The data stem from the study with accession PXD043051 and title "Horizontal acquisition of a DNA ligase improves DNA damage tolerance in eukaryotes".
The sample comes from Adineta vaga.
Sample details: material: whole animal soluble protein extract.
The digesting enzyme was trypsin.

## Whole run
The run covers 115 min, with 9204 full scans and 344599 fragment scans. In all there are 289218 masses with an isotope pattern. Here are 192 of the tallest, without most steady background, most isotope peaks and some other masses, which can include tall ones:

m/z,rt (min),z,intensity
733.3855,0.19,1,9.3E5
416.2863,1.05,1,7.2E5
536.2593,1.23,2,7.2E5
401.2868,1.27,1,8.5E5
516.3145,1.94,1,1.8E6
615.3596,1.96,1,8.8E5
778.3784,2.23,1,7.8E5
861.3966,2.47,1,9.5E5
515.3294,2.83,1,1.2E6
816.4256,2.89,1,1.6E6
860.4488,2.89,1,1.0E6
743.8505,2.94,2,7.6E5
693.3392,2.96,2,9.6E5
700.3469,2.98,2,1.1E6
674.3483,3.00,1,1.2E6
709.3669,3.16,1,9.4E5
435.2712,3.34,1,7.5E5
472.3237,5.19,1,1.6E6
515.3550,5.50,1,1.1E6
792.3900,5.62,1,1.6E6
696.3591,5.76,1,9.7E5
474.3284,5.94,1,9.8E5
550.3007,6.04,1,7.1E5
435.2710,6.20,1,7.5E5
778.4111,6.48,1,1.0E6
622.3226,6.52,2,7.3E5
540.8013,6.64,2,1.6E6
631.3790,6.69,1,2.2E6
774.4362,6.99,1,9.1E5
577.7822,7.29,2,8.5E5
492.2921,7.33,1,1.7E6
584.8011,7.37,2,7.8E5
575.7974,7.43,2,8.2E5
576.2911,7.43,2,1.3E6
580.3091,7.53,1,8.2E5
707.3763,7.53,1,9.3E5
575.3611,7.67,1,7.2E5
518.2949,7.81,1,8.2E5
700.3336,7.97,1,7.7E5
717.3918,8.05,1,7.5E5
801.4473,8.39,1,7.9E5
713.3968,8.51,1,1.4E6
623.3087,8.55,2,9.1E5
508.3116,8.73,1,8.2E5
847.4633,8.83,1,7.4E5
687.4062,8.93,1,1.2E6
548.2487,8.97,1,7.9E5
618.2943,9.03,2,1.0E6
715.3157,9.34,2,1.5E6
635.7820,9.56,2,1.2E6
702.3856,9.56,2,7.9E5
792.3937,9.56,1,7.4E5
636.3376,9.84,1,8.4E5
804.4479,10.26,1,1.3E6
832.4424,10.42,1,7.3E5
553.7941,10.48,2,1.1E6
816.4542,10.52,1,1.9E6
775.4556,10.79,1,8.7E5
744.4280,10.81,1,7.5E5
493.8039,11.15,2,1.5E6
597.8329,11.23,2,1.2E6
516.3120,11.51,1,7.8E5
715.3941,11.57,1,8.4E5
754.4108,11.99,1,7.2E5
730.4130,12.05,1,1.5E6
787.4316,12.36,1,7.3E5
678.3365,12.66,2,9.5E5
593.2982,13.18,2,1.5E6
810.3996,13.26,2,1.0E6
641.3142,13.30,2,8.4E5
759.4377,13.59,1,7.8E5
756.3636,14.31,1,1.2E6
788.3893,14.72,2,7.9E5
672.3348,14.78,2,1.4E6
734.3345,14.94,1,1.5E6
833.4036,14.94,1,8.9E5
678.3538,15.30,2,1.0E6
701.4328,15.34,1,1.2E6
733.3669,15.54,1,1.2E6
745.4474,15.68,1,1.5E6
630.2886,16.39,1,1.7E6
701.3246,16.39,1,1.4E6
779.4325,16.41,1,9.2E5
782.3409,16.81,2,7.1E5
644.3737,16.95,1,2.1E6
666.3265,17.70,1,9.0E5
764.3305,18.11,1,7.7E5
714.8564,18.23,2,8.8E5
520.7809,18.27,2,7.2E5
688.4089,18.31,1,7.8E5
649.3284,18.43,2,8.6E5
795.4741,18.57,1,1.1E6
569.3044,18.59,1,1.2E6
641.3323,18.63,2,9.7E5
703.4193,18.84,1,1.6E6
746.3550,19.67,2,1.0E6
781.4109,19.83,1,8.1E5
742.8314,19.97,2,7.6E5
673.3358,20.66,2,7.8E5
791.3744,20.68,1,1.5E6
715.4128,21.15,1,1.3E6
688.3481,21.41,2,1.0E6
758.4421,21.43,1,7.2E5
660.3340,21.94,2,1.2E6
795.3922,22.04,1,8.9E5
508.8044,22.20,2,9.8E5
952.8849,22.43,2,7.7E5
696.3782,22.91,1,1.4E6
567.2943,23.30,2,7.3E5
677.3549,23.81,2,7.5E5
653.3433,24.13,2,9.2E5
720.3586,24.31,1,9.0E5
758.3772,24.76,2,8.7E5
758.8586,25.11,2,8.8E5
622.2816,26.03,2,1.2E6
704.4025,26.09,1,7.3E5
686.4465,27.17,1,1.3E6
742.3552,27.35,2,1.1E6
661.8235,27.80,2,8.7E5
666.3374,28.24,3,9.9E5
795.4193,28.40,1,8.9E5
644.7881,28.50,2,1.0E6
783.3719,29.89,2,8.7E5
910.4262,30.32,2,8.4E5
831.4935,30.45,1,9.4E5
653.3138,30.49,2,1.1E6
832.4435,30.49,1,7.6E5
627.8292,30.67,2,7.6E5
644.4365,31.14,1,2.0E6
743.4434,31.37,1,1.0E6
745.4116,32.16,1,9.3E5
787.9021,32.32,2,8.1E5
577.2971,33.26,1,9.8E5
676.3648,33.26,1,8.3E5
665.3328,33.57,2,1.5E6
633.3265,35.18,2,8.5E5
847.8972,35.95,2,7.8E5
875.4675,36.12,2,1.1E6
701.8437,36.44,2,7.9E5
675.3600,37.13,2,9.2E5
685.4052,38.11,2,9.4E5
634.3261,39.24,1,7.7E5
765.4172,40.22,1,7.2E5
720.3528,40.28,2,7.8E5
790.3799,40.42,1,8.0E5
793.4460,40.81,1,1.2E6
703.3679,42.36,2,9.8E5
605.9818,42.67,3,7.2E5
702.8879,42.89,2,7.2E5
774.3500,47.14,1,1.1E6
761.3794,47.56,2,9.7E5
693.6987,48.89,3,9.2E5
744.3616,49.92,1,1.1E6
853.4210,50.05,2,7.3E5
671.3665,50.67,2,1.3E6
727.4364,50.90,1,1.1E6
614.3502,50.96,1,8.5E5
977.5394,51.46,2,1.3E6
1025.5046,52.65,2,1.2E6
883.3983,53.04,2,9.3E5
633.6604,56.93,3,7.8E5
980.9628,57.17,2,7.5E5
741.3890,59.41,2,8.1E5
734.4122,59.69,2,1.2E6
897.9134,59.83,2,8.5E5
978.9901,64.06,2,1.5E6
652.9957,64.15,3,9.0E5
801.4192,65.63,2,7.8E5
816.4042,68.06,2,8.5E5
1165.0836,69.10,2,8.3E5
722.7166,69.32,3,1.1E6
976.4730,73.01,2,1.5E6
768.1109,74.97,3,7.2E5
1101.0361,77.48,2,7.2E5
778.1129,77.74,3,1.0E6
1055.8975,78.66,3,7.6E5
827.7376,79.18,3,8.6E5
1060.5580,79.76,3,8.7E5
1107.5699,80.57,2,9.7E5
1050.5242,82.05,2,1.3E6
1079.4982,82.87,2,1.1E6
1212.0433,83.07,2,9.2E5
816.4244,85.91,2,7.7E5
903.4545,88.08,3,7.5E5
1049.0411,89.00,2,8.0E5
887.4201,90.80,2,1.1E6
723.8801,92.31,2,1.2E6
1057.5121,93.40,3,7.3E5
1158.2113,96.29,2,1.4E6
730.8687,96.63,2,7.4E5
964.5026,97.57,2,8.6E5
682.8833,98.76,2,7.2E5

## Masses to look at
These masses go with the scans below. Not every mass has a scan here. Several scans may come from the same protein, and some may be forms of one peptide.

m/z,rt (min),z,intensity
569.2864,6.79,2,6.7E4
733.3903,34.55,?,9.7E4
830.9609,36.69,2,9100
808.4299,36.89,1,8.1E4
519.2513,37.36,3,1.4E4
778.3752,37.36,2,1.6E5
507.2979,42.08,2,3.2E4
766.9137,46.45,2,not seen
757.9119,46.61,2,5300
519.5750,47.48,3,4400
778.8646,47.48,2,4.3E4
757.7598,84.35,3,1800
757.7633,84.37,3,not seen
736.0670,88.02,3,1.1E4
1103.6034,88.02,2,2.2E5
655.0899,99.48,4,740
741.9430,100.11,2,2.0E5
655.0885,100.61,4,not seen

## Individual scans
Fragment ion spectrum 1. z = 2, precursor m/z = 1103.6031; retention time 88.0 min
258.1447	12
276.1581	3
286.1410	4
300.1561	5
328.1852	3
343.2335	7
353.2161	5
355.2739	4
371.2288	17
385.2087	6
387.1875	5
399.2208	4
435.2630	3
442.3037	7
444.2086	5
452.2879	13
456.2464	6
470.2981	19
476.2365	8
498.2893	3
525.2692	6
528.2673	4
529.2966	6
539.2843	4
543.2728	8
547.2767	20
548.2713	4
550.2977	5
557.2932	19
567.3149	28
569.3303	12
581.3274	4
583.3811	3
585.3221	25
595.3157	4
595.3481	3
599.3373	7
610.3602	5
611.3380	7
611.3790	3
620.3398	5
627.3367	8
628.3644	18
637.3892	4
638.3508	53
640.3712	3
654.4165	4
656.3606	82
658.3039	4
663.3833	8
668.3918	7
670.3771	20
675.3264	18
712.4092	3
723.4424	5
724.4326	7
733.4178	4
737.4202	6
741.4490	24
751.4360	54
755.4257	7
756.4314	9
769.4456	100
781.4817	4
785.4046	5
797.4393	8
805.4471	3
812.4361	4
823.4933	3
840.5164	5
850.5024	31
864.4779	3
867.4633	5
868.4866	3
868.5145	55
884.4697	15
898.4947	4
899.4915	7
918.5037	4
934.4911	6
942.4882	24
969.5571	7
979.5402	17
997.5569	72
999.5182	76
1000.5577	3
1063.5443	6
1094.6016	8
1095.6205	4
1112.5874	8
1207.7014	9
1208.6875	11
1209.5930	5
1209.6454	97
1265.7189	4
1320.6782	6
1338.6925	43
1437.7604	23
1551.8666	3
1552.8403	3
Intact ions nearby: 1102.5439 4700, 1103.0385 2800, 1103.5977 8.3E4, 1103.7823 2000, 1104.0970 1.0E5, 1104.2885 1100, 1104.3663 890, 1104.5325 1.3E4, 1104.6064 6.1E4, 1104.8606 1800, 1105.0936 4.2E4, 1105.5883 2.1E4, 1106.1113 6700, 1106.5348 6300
Match: no peptide assigned

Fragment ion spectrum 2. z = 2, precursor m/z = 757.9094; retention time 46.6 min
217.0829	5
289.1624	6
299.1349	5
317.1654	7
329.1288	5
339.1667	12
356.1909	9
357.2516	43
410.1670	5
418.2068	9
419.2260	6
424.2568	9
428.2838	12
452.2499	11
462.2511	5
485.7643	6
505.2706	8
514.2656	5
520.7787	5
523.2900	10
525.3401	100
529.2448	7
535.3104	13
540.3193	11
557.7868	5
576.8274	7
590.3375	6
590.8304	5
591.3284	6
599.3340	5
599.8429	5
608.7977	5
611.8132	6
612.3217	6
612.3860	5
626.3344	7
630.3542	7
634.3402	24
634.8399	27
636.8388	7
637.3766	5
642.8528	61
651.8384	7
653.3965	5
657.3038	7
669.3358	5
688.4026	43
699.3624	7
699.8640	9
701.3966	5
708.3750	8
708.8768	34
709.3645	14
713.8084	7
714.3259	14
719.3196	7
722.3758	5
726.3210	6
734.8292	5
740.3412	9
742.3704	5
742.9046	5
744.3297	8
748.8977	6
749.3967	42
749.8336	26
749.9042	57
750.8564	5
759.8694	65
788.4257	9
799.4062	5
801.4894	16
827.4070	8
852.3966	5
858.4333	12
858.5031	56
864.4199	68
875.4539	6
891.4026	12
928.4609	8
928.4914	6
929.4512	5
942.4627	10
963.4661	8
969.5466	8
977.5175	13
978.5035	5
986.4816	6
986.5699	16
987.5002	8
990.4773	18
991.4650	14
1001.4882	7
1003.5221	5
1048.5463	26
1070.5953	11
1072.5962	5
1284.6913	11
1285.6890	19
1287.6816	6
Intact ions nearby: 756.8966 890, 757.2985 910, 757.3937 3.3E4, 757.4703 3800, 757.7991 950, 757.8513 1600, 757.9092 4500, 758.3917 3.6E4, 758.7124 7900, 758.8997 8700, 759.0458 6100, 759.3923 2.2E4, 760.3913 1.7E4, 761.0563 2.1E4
Match: VMSQT[-18.0106]QGLYPAPLK (confidence 0.55); alternatively VMS[-18.0106]QTQGLYPAPLK (confidence 0.30)
The site of the modification is ambiguous.
Ions assigned for the first candidate:
  299.1349 int SQT[-18.0106]
  357.2516 y3
  428.2838 y4
  525.3401 y5
  529.2448 b5
  535.3104 y10(2+)
  590.3375 y11-H2O(2+)
  590.8304 y11-NH3(2+)
  591.3284 y11-NH3(2+) iso1
  599.3340 y11(2+)
  634.3402 y12-NH3(2+)
  634.8399 y12-NH3(2+) iso1
  642.8528 y12(2+)
  657.3038 b6
  688.4026 y6
  699.3624 y13-H2O(2+)
  699.8640 y13-NH3(2+)
  708.3750 y13(2+)
  714.3259 b7
  748.8977 prec-H2O(2+)
  749.3967 prec-NH3(2+)
  749.9042 prec-NH3(2+) iso1
  801.4894 y7
  827.4070 b8
  858.5031 y8
  969.5466 y9-NH3
  986.5699 y9
  990.4773 b9
  1284.6913 y12

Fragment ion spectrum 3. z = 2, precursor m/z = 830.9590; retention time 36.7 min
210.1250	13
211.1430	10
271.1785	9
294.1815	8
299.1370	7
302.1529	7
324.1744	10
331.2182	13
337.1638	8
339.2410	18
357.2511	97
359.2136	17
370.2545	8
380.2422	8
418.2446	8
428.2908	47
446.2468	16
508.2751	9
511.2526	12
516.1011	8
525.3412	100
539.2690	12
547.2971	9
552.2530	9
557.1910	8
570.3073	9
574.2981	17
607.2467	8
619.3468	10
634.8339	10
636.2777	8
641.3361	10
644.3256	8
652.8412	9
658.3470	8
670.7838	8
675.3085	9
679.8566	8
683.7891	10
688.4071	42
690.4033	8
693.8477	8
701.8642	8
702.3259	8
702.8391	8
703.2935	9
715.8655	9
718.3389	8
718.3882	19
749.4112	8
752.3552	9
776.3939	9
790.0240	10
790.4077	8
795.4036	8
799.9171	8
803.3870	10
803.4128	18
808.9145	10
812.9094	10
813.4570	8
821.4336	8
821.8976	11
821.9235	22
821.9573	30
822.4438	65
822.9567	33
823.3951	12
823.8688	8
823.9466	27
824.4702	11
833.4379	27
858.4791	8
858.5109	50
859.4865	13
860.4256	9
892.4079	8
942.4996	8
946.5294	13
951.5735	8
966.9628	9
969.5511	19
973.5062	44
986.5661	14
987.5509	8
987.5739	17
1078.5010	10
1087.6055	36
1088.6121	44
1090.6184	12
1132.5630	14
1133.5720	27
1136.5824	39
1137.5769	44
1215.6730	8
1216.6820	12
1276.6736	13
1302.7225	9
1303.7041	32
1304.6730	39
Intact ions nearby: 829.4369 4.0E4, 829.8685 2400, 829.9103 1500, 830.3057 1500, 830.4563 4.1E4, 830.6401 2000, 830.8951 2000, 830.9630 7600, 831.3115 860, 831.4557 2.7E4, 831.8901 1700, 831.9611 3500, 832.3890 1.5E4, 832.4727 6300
Match: KVMSQTQGLYPAPLK (confidence 0.99)
Ions assigned:
  211.1430 b2-NH3
  331.2182 a3
  339.2410 y3-H2O
  357.2511 y3
  359.2136 b3
  428.2908 y4
  446.2468 b4
  525.3412 y5
  574.2981 b5
  644.3256 b12-NH3(2+)
  652.8412 b12(2+)
  688.4071 y6
  803.4128 b7
  821.9573 prec-H2O(2+)
  822.4438 prec-NH3(2+)
  858.5109 y8
  860.4256 b8
  969.5511 y9-NH3
  973.5062 b9
  986.5661 y9
  987.5739 y9 iso1
  1087.6055 y10
  1088.6121 y10 iso1
  1136.5824 b10
  1137.5769 b10 iso1
  1215.6730 y11
  1216.6820 y11 iso1
  1276.6736 a12
  1302.7225 y12
  1304.6730 b12

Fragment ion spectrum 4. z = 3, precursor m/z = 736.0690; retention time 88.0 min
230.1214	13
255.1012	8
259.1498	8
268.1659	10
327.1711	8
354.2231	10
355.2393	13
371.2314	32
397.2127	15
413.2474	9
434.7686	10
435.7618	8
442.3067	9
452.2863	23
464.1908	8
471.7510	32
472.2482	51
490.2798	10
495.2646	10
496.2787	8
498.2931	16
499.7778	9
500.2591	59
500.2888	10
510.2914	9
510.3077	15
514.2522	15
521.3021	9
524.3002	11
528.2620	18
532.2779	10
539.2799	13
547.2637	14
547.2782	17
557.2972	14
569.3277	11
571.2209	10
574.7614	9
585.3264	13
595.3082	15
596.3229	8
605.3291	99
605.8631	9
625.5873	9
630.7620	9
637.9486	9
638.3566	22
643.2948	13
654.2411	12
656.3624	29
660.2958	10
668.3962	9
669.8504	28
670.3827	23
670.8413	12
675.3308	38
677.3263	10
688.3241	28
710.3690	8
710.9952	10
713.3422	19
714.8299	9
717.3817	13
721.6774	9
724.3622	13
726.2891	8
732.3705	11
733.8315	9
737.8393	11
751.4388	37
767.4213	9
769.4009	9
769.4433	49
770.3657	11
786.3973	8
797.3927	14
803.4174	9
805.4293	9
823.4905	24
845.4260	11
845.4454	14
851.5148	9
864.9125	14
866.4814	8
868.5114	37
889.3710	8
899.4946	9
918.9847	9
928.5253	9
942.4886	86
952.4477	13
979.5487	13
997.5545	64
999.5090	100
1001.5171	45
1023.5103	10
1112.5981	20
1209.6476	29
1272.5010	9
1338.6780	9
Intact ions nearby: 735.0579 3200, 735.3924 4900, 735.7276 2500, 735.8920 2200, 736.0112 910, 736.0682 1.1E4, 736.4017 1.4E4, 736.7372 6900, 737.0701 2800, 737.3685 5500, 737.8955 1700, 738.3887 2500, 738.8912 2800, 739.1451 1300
Match: no reliable match

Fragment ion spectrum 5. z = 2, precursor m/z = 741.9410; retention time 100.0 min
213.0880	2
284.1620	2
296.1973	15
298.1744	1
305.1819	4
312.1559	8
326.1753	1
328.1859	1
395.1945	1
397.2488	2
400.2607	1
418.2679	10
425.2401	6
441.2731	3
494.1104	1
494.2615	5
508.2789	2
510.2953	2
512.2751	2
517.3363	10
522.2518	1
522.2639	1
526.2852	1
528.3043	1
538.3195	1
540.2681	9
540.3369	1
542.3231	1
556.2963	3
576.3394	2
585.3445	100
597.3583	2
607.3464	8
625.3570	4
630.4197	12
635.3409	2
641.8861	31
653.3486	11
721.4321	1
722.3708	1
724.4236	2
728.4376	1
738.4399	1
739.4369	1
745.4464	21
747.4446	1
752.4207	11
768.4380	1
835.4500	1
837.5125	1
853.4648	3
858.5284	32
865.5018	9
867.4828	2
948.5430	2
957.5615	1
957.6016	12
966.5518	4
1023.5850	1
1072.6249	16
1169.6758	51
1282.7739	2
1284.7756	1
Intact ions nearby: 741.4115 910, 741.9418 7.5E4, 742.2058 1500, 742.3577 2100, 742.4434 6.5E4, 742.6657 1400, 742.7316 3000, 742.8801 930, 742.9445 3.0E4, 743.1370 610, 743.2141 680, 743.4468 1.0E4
Match: no reliable match

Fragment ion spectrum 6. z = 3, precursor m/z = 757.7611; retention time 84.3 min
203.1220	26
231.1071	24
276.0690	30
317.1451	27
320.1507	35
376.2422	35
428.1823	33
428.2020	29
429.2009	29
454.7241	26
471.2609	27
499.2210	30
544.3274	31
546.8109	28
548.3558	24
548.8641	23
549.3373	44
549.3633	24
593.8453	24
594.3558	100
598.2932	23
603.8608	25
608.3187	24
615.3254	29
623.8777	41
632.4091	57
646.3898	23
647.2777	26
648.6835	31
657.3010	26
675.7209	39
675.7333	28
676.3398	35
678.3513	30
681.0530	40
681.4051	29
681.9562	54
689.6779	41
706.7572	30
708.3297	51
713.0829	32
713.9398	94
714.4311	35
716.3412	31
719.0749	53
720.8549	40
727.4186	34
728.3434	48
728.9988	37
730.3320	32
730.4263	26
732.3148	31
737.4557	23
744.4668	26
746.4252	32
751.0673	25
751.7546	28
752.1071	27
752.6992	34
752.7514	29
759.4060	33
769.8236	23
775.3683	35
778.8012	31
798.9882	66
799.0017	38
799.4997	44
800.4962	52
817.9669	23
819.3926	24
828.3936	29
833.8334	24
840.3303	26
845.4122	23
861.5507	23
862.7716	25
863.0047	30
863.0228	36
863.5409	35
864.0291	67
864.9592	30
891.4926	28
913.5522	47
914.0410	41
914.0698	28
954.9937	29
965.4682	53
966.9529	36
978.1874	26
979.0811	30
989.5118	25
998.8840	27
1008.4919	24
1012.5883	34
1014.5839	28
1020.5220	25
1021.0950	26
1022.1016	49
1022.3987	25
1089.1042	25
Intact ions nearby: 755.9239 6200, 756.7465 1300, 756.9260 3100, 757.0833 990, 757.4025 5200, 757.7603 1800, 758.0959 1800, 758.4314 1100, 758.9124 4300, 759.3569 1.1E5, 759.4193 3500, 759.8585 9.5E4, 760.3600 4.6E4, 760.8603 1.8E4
Match: VMSQTQGLYPAPLK[+57.0215]ILDVIK (confidence 0.20); alternatively VMSQTQGLYPAPLK[+57.0215]ILDVLK (confidence 0.10)
The sequence fits with Ile and with Leu.
Ions assigned for the first candidate:
  203.1220 a2
  428.2020 b4-H2O
  548.3558 y9(2+)
  632.4091 y11(2+)
  657.3010 b6-H2O
  713.9398 y12(2+)
  751.7546 prec-H2O(3+)
  798.9882 y14(2+)
  828.3936 b8-NH3
  845.4122 b8
  863.0228 y15(2+)
  913.5522 y16(2+)
  1008.4919 b9
  1012.5883 y18-NH3(2+)
  1021.0950 y18(2+)

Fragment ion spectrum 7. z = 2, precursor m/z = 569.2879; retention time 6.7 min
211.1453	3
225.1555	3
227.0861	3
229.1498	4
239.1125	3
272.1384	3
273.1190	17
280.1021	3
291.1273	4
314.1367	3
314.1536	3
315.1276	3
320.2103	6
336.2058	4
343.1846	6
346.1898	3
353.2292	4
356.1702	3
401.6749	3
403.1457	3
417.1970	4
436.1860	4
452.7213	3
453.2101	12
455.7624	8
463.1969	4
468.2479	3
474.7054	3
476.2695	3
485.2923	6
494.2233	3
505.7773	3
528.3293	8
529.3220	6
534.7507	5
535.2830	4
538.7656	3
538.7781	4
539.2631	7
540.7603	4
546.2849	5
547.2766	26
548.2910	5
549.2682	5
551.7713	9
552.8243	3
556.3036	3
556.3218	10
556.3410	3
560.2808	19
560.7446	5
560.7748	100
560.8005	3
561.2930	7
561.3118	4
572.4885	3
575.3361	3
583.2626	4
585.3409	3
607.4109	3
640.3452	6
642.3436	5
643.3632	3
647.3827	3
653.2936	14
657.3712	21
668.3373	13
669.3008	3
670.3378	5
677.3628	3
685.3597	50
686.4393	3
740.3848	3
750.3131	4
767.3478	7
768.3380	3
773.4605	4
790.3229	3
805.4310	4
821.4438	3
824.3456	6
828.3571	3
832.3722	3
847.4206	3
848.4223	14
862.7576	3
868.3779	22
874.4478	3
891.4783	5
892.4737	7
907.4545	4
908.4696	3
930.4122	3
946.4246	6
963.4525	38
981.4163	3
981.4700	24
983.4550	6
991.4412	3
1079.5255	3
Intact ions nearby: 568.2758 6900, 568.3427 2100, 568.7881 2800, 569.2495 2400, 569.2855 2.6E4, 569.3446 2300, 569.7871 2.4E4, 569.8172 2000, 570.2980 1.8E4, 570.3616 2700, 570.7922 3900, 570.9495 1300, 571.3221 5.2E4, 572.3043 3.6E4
Match: RLTNAEYDR (confidence 0.99)
Ions assigned:
  272.1384 y2-H2O
  273.1190 y2-NH3
  315.1276 int NAE
  343.1846 b6(2+)
  353.2292 b3-H2O
  436.1860 y3-NH3
  453.2101 y3
  468.2479 b4-NH3
  485.2923 b4
  528.3293 a5
  556.3218 b5
  560.2808 prec-H2O(2+)
  560.7748 prec-NH3(2+)
  653.2936 y5
  657.3712 a6
  668.3373 b6-NH3
  685.3597 b6
  750.3131 y6-NH3
  848.4223 b7
  868.3779 y7
  946.4246 b8-NH3
  963.4525 b8
  981.4700 y8

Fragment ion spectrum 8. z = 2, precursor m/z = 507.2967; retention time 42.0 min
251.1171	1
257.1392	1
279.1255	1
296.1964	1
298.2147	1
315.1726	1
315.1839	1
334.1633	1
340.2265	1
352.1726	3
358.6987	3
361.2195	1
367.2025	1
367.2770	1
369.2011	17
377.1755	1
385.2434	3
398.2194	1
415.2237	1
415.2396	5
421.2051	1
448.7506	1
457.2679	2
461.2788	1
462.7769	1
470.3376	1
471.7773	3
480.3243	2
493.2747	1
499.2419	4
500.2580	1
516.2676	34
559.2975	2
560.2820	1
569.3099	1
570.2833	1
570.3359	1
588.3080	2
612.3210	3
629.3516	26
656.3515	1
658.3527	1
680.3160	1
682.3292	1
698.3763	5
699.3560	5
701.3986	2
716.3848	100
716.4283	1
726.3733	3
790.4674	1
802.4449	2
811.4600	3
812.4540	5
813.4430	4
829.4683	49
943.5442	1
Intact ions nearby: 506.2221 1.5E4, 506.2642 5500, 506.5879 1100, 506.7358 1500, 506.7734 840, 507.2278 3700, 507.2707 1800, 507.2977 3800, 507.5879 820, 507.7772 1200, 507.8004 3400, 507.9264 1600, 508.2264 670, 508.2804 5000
Match: ALISLFHGR (confidence 0.99)
Ions assigned:
  298.2147 b3
  315.1839 y5(2+)
  352.1726 y3-NH3
  358.6987 y6(2+)
  369.2011 y3
  385.2434 b4
  398.2194 int LFH
  415.2396 y7(2+)
  461.2788 int ISLF
  462.7769 y8-H2O(2+)
  471.7773 y8(2+)
  480.3243 b5-H2O
  499.2419 y4-NH3
  516.2676 y4
  612.3210 y5-NH3
  629.3516 y5
  698.3763 y6-H2O
  699.3560 y6-NH3
  716.3848 y6
  811.4600 y7-H2O
  812.4540 y7-NH3
  829.4683 y7

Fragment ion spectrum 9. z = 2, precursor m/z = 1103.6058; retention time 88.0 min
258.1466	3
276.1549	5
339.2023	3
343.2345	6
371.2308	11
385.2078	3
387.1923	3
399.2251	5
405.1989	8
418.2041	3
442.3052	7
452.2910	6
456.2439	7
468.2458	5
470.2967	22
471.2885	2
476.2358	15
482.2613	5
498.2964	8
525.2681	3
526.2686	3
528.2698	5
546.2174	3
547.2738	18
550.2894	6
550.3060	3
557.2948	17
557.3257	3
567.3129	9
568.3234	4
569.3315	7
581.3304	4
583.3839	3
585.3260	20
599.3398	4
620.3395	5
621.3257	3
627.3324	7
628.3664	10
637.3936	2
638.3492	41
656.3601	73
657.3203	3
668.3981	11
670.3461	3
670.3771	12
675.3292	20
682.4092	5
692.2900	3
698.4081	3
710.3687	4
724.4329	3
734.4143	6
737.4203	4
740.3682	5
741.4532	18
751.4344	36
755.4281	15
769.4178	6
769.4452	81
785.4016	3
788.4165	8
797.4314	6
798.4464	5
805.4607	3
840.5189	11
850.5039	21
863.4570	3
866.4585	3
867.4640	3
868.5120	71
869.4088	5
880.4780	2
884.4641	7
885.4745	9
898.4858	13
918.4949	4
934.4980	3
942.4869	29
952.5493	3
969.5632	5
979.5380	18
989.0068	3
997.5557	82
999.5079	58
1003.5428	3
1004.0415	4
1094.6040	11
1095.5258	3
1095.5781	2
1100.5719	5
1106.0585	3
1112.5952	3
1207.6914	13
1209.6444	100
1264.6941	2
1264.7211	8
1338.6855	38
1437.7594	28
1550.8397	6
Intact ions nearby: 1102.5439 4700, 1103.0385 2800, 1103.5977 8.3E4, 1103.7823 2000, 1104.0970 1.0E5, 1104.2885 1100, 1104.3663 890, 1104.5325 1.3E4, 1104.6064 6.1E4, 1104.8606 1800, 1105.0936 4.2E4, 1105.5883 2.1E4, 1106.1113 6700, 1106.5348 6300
Match: unknown

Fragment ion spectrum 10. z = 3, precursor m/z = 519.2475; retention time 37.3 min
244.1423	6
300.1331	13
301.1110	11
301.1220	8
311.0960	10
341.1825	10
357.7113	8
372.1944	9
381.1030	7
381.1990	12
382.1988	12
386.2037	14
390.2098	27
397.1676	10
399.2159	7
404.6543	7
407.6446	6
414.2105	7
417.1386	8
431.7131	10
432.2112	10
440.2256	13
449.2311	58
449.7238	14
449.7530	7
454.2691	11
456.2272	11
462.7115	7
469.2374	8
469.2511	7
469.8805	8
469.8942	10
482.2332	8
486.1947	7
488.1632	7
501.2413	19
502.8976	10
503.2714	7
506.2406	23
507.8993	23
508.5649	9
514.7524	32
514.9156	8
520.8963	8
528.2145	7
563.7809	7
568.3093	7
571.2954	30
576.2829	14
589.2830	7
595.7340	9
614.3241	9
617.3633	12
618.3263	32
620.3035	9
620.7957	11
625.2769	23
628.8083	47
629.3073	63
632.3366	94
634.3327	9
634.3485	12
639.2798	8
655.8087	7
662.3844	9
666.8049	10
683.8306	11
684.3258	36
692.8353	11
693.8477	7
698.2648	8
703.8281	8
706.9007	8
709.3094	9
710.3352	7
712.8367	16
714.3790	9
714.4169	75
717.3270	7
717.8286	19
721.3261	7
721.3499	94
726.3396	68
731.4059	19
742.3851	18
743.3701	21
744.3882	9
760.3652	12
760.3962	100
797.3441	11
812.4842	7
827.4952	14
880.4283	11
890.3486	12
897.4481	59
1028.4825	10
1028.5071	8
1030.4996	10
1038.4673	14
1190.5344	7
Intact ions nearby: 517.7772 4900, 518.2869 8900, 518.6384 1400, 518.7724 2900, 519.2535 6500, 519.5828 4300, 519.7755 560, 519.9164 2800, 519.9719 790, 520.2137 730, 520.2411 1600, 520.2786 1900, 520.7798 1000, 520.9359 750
Match: NGQDIMHQIEQSR (confidence 0.99)
Ions assigned:
  244.1423 y2-H2O
  300.1331 b3
  372.1944 y3-H2O
  390.2098 y3
  397.1676 int MHQ
  440.2256 y7-H2O(2+)
  449.2311 y7(2+)
  462.7115 b8(2+)
  501.2413 y4-H2O
  506.2406 y8-NH3(2+)
  514.7524 y8(2+)
  571.2954 y9(2+)
  614.3241 y5-H2O
  620.3035 y10-NH3(2+)
  628.8083 y10(2+)
  629.3073 y10(2+) iso1
  632.3366 y5
  639.2798 b11-NH3(2+)
  683.8306 y11-H2O(2+)
  684.3258 y11-NH3(2+)
  692.8353 y11(2+)
  712.8367 y12-NH3(2+)
  721.3499 y12(2+)
  742.3851 y6-H2O
  743.3701 y6-NH3
  760.3962 y6
  880.4283 y7-NH3
  897.4481 y7
  1028.4825 y8

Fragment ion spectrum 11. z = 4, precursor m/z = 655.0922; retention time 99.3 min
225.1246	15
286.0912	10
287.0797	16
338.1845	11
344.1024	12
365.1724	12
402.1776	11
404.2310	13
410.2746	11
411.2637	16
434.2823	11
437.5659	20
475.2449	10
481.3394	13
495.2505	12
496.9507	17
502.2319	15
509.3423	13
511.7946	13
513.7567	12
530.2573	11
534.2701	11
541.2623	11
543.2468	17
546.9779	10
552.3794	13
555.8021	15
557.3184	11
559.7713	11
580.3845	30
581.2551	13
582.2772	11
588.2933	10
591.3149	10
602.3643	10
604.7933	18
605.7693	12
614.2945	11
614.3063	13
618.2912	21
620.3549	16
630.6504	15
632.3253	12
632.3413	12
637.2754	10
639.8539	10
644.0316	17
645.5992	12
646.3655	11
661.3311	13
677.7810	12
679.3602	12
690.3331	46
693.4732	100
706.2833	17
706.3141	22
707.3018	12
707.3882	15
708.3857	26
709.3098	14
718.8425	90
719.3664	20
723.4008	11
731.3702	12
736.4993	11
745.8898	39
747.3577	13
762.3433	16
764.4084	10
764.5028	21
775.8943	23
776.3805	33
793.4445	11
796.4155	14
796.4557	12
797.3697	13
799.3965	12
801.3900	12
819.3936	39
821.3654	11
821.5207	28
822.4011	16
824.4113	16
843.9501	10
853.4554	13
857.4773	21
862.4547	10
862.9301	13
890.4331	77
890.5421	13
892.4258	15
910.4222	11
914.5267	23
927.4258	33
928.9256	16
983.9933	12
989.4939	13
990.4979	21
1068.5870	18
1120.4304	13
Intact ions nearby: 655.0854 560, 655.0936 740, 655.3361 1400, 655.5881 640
Match: KPIVAAIAGSC[+57.0215]LGGGFEVALAC[+57.0215]HYR (confidence 0.99)
Ions assigned:
  338.1845 y2
  411.2637 b9(2+)
  475.2449 y3
  495.2505 y8(2+)
  509.3423 b5
  559.7713 y9(2+)
  580.3845 b6
  639.8539 b14-NH3(2+)
  690.3331 y12(2+)
  693.4732 b7
  706.3141 y5
  718.8425 y13(2+)
  764.5028 b8
  819.3936 y6
  821.5207 b9
  890.4331 y7
  890.5421 b10-H2O
  927.4258 y17(2+)
  989.4939 y8
  1068.5870 b11

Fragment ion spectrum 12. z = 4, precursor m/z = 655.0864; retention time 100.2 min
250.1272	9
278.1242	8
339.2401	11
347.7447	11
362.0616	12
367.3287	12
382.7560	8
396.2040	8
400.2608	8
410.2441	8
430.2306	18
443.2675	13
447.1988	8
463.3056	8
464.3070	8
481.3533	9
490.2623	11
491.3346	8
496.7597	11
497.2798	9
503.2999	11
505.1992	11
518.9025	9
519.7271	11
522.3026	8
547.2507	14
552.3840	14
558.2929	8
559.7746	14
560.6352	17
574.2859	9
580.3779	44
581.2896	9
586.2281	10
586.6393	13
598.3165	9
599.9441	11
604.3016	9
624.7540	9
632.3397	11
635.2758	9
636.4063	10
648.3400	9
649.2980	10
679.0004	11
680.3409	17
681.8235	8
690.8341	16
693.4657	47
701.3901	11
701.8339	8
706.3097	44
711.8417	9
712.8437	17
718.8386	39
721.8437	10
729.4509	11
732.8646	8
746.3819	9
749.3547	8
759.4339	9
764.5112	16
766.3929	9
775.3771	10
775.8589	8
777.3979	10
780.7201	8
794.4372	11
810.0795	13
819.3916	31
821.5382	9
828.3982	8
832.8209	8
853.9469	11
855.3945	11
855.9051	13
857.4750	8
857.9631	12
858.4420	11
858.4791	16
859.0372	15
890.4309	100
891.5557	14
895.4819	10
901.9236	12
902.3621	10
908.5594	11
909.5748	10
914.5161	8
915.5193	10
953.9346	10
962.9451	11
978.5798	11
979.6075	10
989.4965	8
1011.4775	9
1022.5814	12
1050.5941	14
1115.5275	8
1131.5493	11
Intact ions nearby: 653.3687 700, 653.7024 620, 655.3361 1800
Same precursor as scan 11. Recurring here: scan 11's b8, b9, y5, y6, y7, y8, y9(2+) and y13(2+).
Match: KPIVAAIAGSC[+57.0215]LGGGFEVALAC[+57.0215]HYR (confidence 0.99)
Ions assigned:
  339.2401 b3
  382.7560 b8(2+)
  491.3346 b5-H2O
  552.3840 a6
  559.7746 y9(2+)
  580.3779 b6
  635.2758 y4
  681.8235 y12-NH3(2+)
  693.4657 b7
  706.3097 y5
  718.8386 y13(2+)
  764.5112 b8
  775.3771 y14(2+)
  819.3916 y6
  821.5382 b9
  855.3945 y15(2+)
  890.4309 y7
  908.5594 b10
  953.9346 y18-H2O(2+)
  962.9451 y18(2+)
  989.4965 y8
  1050.5941 b11-H2O
  1131.5493 y22-NH3(2+)

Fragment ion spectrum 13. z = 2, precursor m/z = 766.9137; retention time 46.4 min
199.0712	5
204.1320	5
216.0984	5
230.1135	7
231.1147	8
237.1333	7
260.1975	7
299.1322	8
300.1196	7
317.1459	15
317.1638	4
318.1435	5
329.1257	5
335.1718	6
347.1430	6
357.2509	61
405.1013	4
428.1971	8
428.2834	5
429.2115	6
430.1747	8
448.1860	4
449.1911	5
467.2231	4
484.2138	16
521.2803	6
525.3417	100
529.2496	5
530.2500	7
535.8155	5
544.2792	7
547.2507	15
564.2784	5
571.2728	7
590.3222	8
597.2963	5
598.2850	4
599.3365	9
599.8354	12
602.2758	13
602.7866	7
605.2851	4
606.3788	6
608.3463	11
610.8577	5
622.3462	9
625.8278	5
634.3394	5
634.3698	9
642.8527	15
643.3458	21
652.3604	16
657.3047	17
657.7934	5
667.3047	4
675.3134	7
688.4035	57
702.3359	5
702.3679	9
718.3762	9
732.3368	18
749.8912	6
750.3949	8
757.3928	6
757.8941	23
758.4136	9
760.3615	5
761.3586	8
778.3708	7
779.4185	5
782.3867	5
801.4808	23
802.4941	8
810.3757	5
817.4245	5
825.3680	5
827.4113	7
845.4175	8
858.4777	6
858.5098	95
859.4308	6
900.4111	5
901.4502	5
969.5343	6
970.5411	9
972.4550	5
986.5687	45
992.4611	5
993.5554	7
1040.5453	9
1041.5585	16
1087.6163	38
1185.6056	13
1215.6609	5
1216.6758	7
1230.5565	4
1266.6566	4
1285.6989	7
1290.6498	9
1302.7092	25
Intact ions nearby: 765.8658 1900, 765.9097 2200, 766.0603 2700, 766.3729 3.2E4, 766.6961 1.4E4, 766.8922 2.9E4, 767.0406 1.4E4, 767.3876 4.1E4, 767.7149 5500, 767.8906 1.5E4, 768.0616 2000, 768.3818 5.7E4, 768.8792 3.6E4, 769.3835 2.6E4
Against scan 3, the neutral mass is about 128.09 Da lighter. The peaks in common include scan 3's y4, y5, y6, y8, y9, y10, y11 and y12. Shifted by that mass: that scan's b7 to 675.3134 (b6 here), b8 to 732.3368 (b7 here), b9 to 845.4175 (b8 here).
Match: VMSQTQGLYPAPLK (confidence 0.99)
Ions assigned:
  216.0984 int SQ
  230.1135 int QT
  231.1147 b2
  260.1975 y2
  317.1459 int SQT
  318.1435 b3
  357.2509 y3
  428.1971 b4-H2O
  428.2834 y4
  429.2115 int YPAP
  448.1860 int MSQT
  525.3417 y5
  529.2496 b5-H2O
  547.2507 b5
  599.3365 y11-H2O(2+)
  599.8354 y11-NH3(2+)
  608.3463 y11(2+)
  642.8527 y12-H2O(2+)
  643.3458 y12-NH3(2+)
  657.3047 b6-H2O
  675.3134 b6
  688.4035 y6
  732.3368 b7
  757.8941 prec-H2O(2+)
  801.4808 y7
  817.4245 a8
  827.4113 b8-H2O
  845.4175 b8
  858.5098 y8
  969.5343 y9-NH3
  986.5687 y9
  1087.6163 y10
  1215.6609 y11
  1285.6989 y12-NH3
  1302.7092 y12

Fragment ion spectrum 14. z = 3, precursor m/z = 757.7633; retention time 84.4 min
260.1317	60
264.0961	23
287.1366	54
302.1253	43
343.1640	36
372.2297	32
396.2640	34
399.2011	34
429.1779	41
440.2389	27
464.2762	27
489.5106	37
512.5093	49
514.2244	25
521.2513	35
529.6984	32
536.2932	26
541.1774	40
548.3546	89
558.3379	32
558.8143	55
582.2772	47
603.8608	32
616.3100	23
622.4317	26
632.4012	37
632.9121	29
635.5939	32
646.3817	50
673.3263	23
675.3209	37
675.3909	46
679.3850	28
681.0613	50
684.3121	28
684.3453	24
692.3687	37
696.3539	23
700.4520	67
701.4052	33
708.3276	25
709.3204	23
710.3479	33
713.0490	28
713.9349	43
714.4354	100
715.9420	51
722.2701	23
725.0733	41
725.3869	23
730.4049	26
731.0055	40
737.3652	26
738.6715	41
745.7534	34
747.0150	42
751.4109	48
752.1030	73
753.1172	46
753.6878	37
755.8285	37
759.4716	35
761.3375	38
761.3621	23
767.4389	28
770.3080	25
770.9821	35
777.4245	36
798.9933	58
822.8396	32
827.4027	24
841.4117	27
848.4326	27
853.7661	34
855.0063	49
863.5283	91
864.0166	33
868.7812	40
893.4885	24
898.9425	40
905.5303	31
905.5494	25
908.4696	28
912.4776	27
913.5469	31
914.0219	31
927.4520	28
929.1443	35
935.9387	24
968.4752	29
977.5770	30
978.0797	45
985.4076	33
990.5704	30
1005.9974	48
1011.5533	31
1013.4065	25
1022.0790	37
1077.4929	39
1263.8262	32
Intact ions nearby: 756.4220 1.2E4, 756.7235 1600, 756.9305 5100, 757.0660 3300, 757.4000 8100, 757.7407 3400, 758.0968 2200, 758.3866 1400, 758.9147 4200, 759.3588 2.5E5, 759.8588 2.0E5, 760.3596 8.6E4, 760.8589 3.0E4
Match: VMSQTQGLYPAPLK[+57.0215]ILDVIK (confidence 0.25); alternatively VMSQTQGLYPAPLK[+57.0215]ILDVLK (confidence 0.10)
The sequence fits with Ile and with Leu.
Ions assigned for the first candidate:
  429.1779 b4-NH3
  548.3546 y9(2+)
  632.4012 y11(2+)
  675.3209 b6
  681.0613 y18(3+)
  700.4520 y6
  713.9349 y12(2+)
  752.1030 prec-NH3(3+)
  777.4245 b14-H2O(2+)
  798.9933 y14(2+)
  827.4027 b8-H2O
  913.5469 y16(2+)
  977.5770 y17(2+)
  978.0797 y17(2+) iso1
  1263.8262 y11

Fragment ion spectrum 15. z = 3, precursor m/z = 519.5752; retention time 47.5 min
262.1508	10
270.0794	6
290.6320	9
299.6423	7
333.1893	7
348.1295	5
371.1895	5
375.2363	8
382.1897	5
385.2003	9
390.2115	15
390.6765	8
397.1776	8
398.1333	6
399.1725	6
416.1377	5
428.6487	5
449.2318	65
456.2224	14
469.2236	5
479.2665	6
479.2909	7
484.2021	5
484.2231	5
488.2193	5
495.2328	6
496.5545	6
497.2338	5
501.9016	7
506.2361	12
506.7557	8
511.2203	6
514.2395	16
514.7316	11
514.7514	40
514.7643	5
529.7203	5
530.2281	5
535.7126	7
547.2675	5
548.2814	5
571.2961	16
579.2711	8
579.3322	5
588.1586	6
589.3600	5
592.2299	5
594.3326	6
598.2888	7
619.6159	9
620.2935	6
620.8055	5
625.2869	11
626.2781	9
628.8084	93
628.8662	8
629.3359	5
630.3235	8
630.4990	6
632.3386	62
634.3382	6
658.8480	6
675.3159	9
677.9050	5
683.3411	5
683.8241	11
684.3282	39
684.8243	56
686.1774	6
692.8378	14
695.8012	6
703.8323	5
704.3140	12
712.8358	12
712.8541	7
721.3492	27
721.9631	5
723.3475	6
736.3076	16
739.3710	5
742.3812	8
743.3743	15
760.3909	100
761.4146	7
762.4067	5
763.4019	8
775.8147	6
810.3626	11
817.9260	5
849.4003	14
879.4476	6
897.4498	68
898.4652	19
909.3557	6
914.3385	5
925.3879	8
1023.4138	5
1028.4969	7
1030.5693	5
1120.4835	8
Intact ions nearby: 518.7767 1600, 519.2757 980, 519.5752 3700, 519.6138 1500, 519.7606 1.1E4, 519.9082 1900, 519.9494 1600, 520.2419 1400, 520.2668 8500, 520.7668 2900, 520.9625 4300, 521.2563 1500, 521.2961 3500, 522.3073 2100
Against scan 10, the neutral mass is about 0.98 Da heavier. Shared peaks include that scan's y7, y7(2+), y8, y8(2+), y9(2+), y10(2+), y11(2+) and y12(2+).
Match: N[+0.9840]GQDIMHQIEQSR (confidence 0.99)
Ions assigned:
  262.1508 y2
  382.1897 int IMH
  390.2115 y3
  398.1333 b4-H2O
  399.1725 b7(2+)
  416.1377 b4
  449.2318 y7(2+)
  488.2193 int QDIM
  506.2361 y8-NH3(2+)
  511.2203 b5-H2O
  514.7514 y8(2+)
  571.2961 y9(2+)
  620.2935 y10-NH3(2+)
  628.8084 y10(2+)
  632.3386 y5
  683.8241 y11-H2O(2+)
  684.3282 y11-NH3(2+)
  684.8243 y11-NH3(2+) iso1
  692.8378 y11(2+)
  712.8358 y12-NH3(2+)
  721.3492 y12(2+)
  742.3812 y6-H2O
  743.3743 y6-NH3
  760.3909 y6
  879.4476 y7-H2O
  897.4498 y7
  925.3879 b8
  1028.4969 y8

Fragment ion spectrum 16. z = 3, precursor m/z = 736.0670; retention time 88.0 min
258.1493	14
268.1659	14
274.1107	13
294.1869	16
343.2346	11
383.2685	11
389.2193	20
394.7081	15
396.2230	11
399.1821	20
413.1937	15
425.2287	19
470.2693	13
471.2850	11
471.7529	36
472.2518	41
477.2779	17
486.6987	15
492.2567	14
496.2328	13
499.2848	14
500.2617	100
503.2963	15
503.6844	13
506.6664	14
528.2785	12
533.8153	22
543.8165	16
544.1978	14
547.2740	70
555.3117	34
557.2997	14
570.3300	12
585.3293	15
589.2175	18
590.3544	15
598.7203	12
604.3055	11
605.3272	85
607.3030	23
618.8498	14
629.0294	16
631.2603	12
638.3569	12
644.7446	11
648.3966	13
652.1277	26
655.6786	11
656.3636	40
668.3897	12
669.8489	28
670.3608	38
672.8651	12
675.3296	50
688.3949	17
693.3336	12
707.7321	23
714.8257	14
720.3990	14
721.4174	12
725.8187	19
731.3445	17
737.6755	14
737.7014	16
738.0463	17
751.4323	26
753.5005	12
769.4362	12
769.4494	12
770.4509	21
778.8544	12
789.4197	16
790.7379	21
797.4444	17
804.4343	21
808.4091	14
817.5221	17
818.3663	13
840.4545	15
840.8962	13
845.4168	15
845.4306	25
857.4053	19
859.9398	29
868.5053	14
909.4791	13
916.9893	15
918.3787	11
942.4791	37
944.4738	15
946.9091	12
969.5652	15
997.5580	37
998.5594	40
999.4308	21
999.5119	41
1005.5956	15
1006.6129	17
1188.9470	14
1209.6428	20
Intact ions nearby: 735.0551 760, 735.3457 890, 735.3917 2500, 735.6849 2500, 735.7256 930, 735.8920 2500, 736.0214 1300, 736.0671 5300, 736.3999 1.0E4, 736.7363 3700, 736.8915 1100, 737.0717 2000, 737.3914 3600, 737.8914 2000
Match: no reliable match

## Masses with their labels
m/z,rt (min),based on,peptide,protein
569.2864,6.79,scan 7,RLTNAEYDR,enoyl-CoA hydratase (A0A814K5Z9)
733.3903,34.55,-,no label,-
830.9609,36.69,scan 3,KVMSQTQGLYPAPLK,enoyl-CoA hydratase (A0A814K5Z9)
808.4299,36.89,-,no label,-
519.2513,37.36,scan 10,NGQDIMHQIEQSR,enoyl-CoA hydratase (A0A814K5Z9)
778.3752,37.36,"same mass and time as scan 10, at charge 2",NGQDIMHQIEQSR,enoyl-CoA hydratase (A0A814K5Z9)
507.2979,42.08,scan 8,ALISLFHGR,enoyl-CoA hydratase (A0A814K5Z9)
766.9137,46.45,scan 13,VMSQTQGLYPAPLK,enoyl-CoA hydratase (A0A814K5Z9)
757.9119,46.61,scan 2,VMSQT[-18.0106]QGLYPAPLK (site uncertain),enoyl-CoA hydratase (A0A814K5Z9)
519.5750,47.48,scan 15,N[+0.9840]GQDIMHQIEQSR,enoyl-CoA hydratase (A0A814K5Z9)
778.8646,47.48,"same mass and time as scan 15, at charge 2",N[+0.9840]GQDIMHQIEQSR,enoyl-CoA hydratase (A0A814K5Z9)
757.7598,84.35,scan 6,VMSQTQGLYPAPLK[+57.0215]ILDVIK (only a guess),"enoyl-CoA hydratase (A0A814K5Z9), if the peptide is right"
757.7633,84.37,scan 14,VMSQTQGLYPAPLK[+57.0215]ILDVIK (only a guess),"enoyl-CoA hydratase (A0A814K5Z9), if the peptide is right"
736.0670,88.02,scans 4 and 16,no label,-
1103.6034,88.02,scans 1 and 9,no label,-
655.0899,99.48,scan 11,KPIVAAIAGSC[+57.0215]LGGGFEVALAC[+57.0215]HYR,enoyl-CoA hydratase (A0A814K5Z9)
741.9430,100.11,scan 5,no label,-
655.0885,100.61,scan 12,KPIVAAIAGSC[+57.0215]LGGGFEVALAC[+57.0215]HYR,enoyl-CoA hydratase (A0A814K5Z9)

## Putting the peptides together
- Scans 2, 3, 7, 8, 10, 11, 12, 13 and 15: 6 peptides of enoyl-CoA hydratase (XAT740_LOCUS15572, A0A814K5Z9, Adineta ricciae). These scans cover residues 135-172, 301-315, 350-358 and 428-436 of its 776 residues. Scans 6 and 14 may belong here too.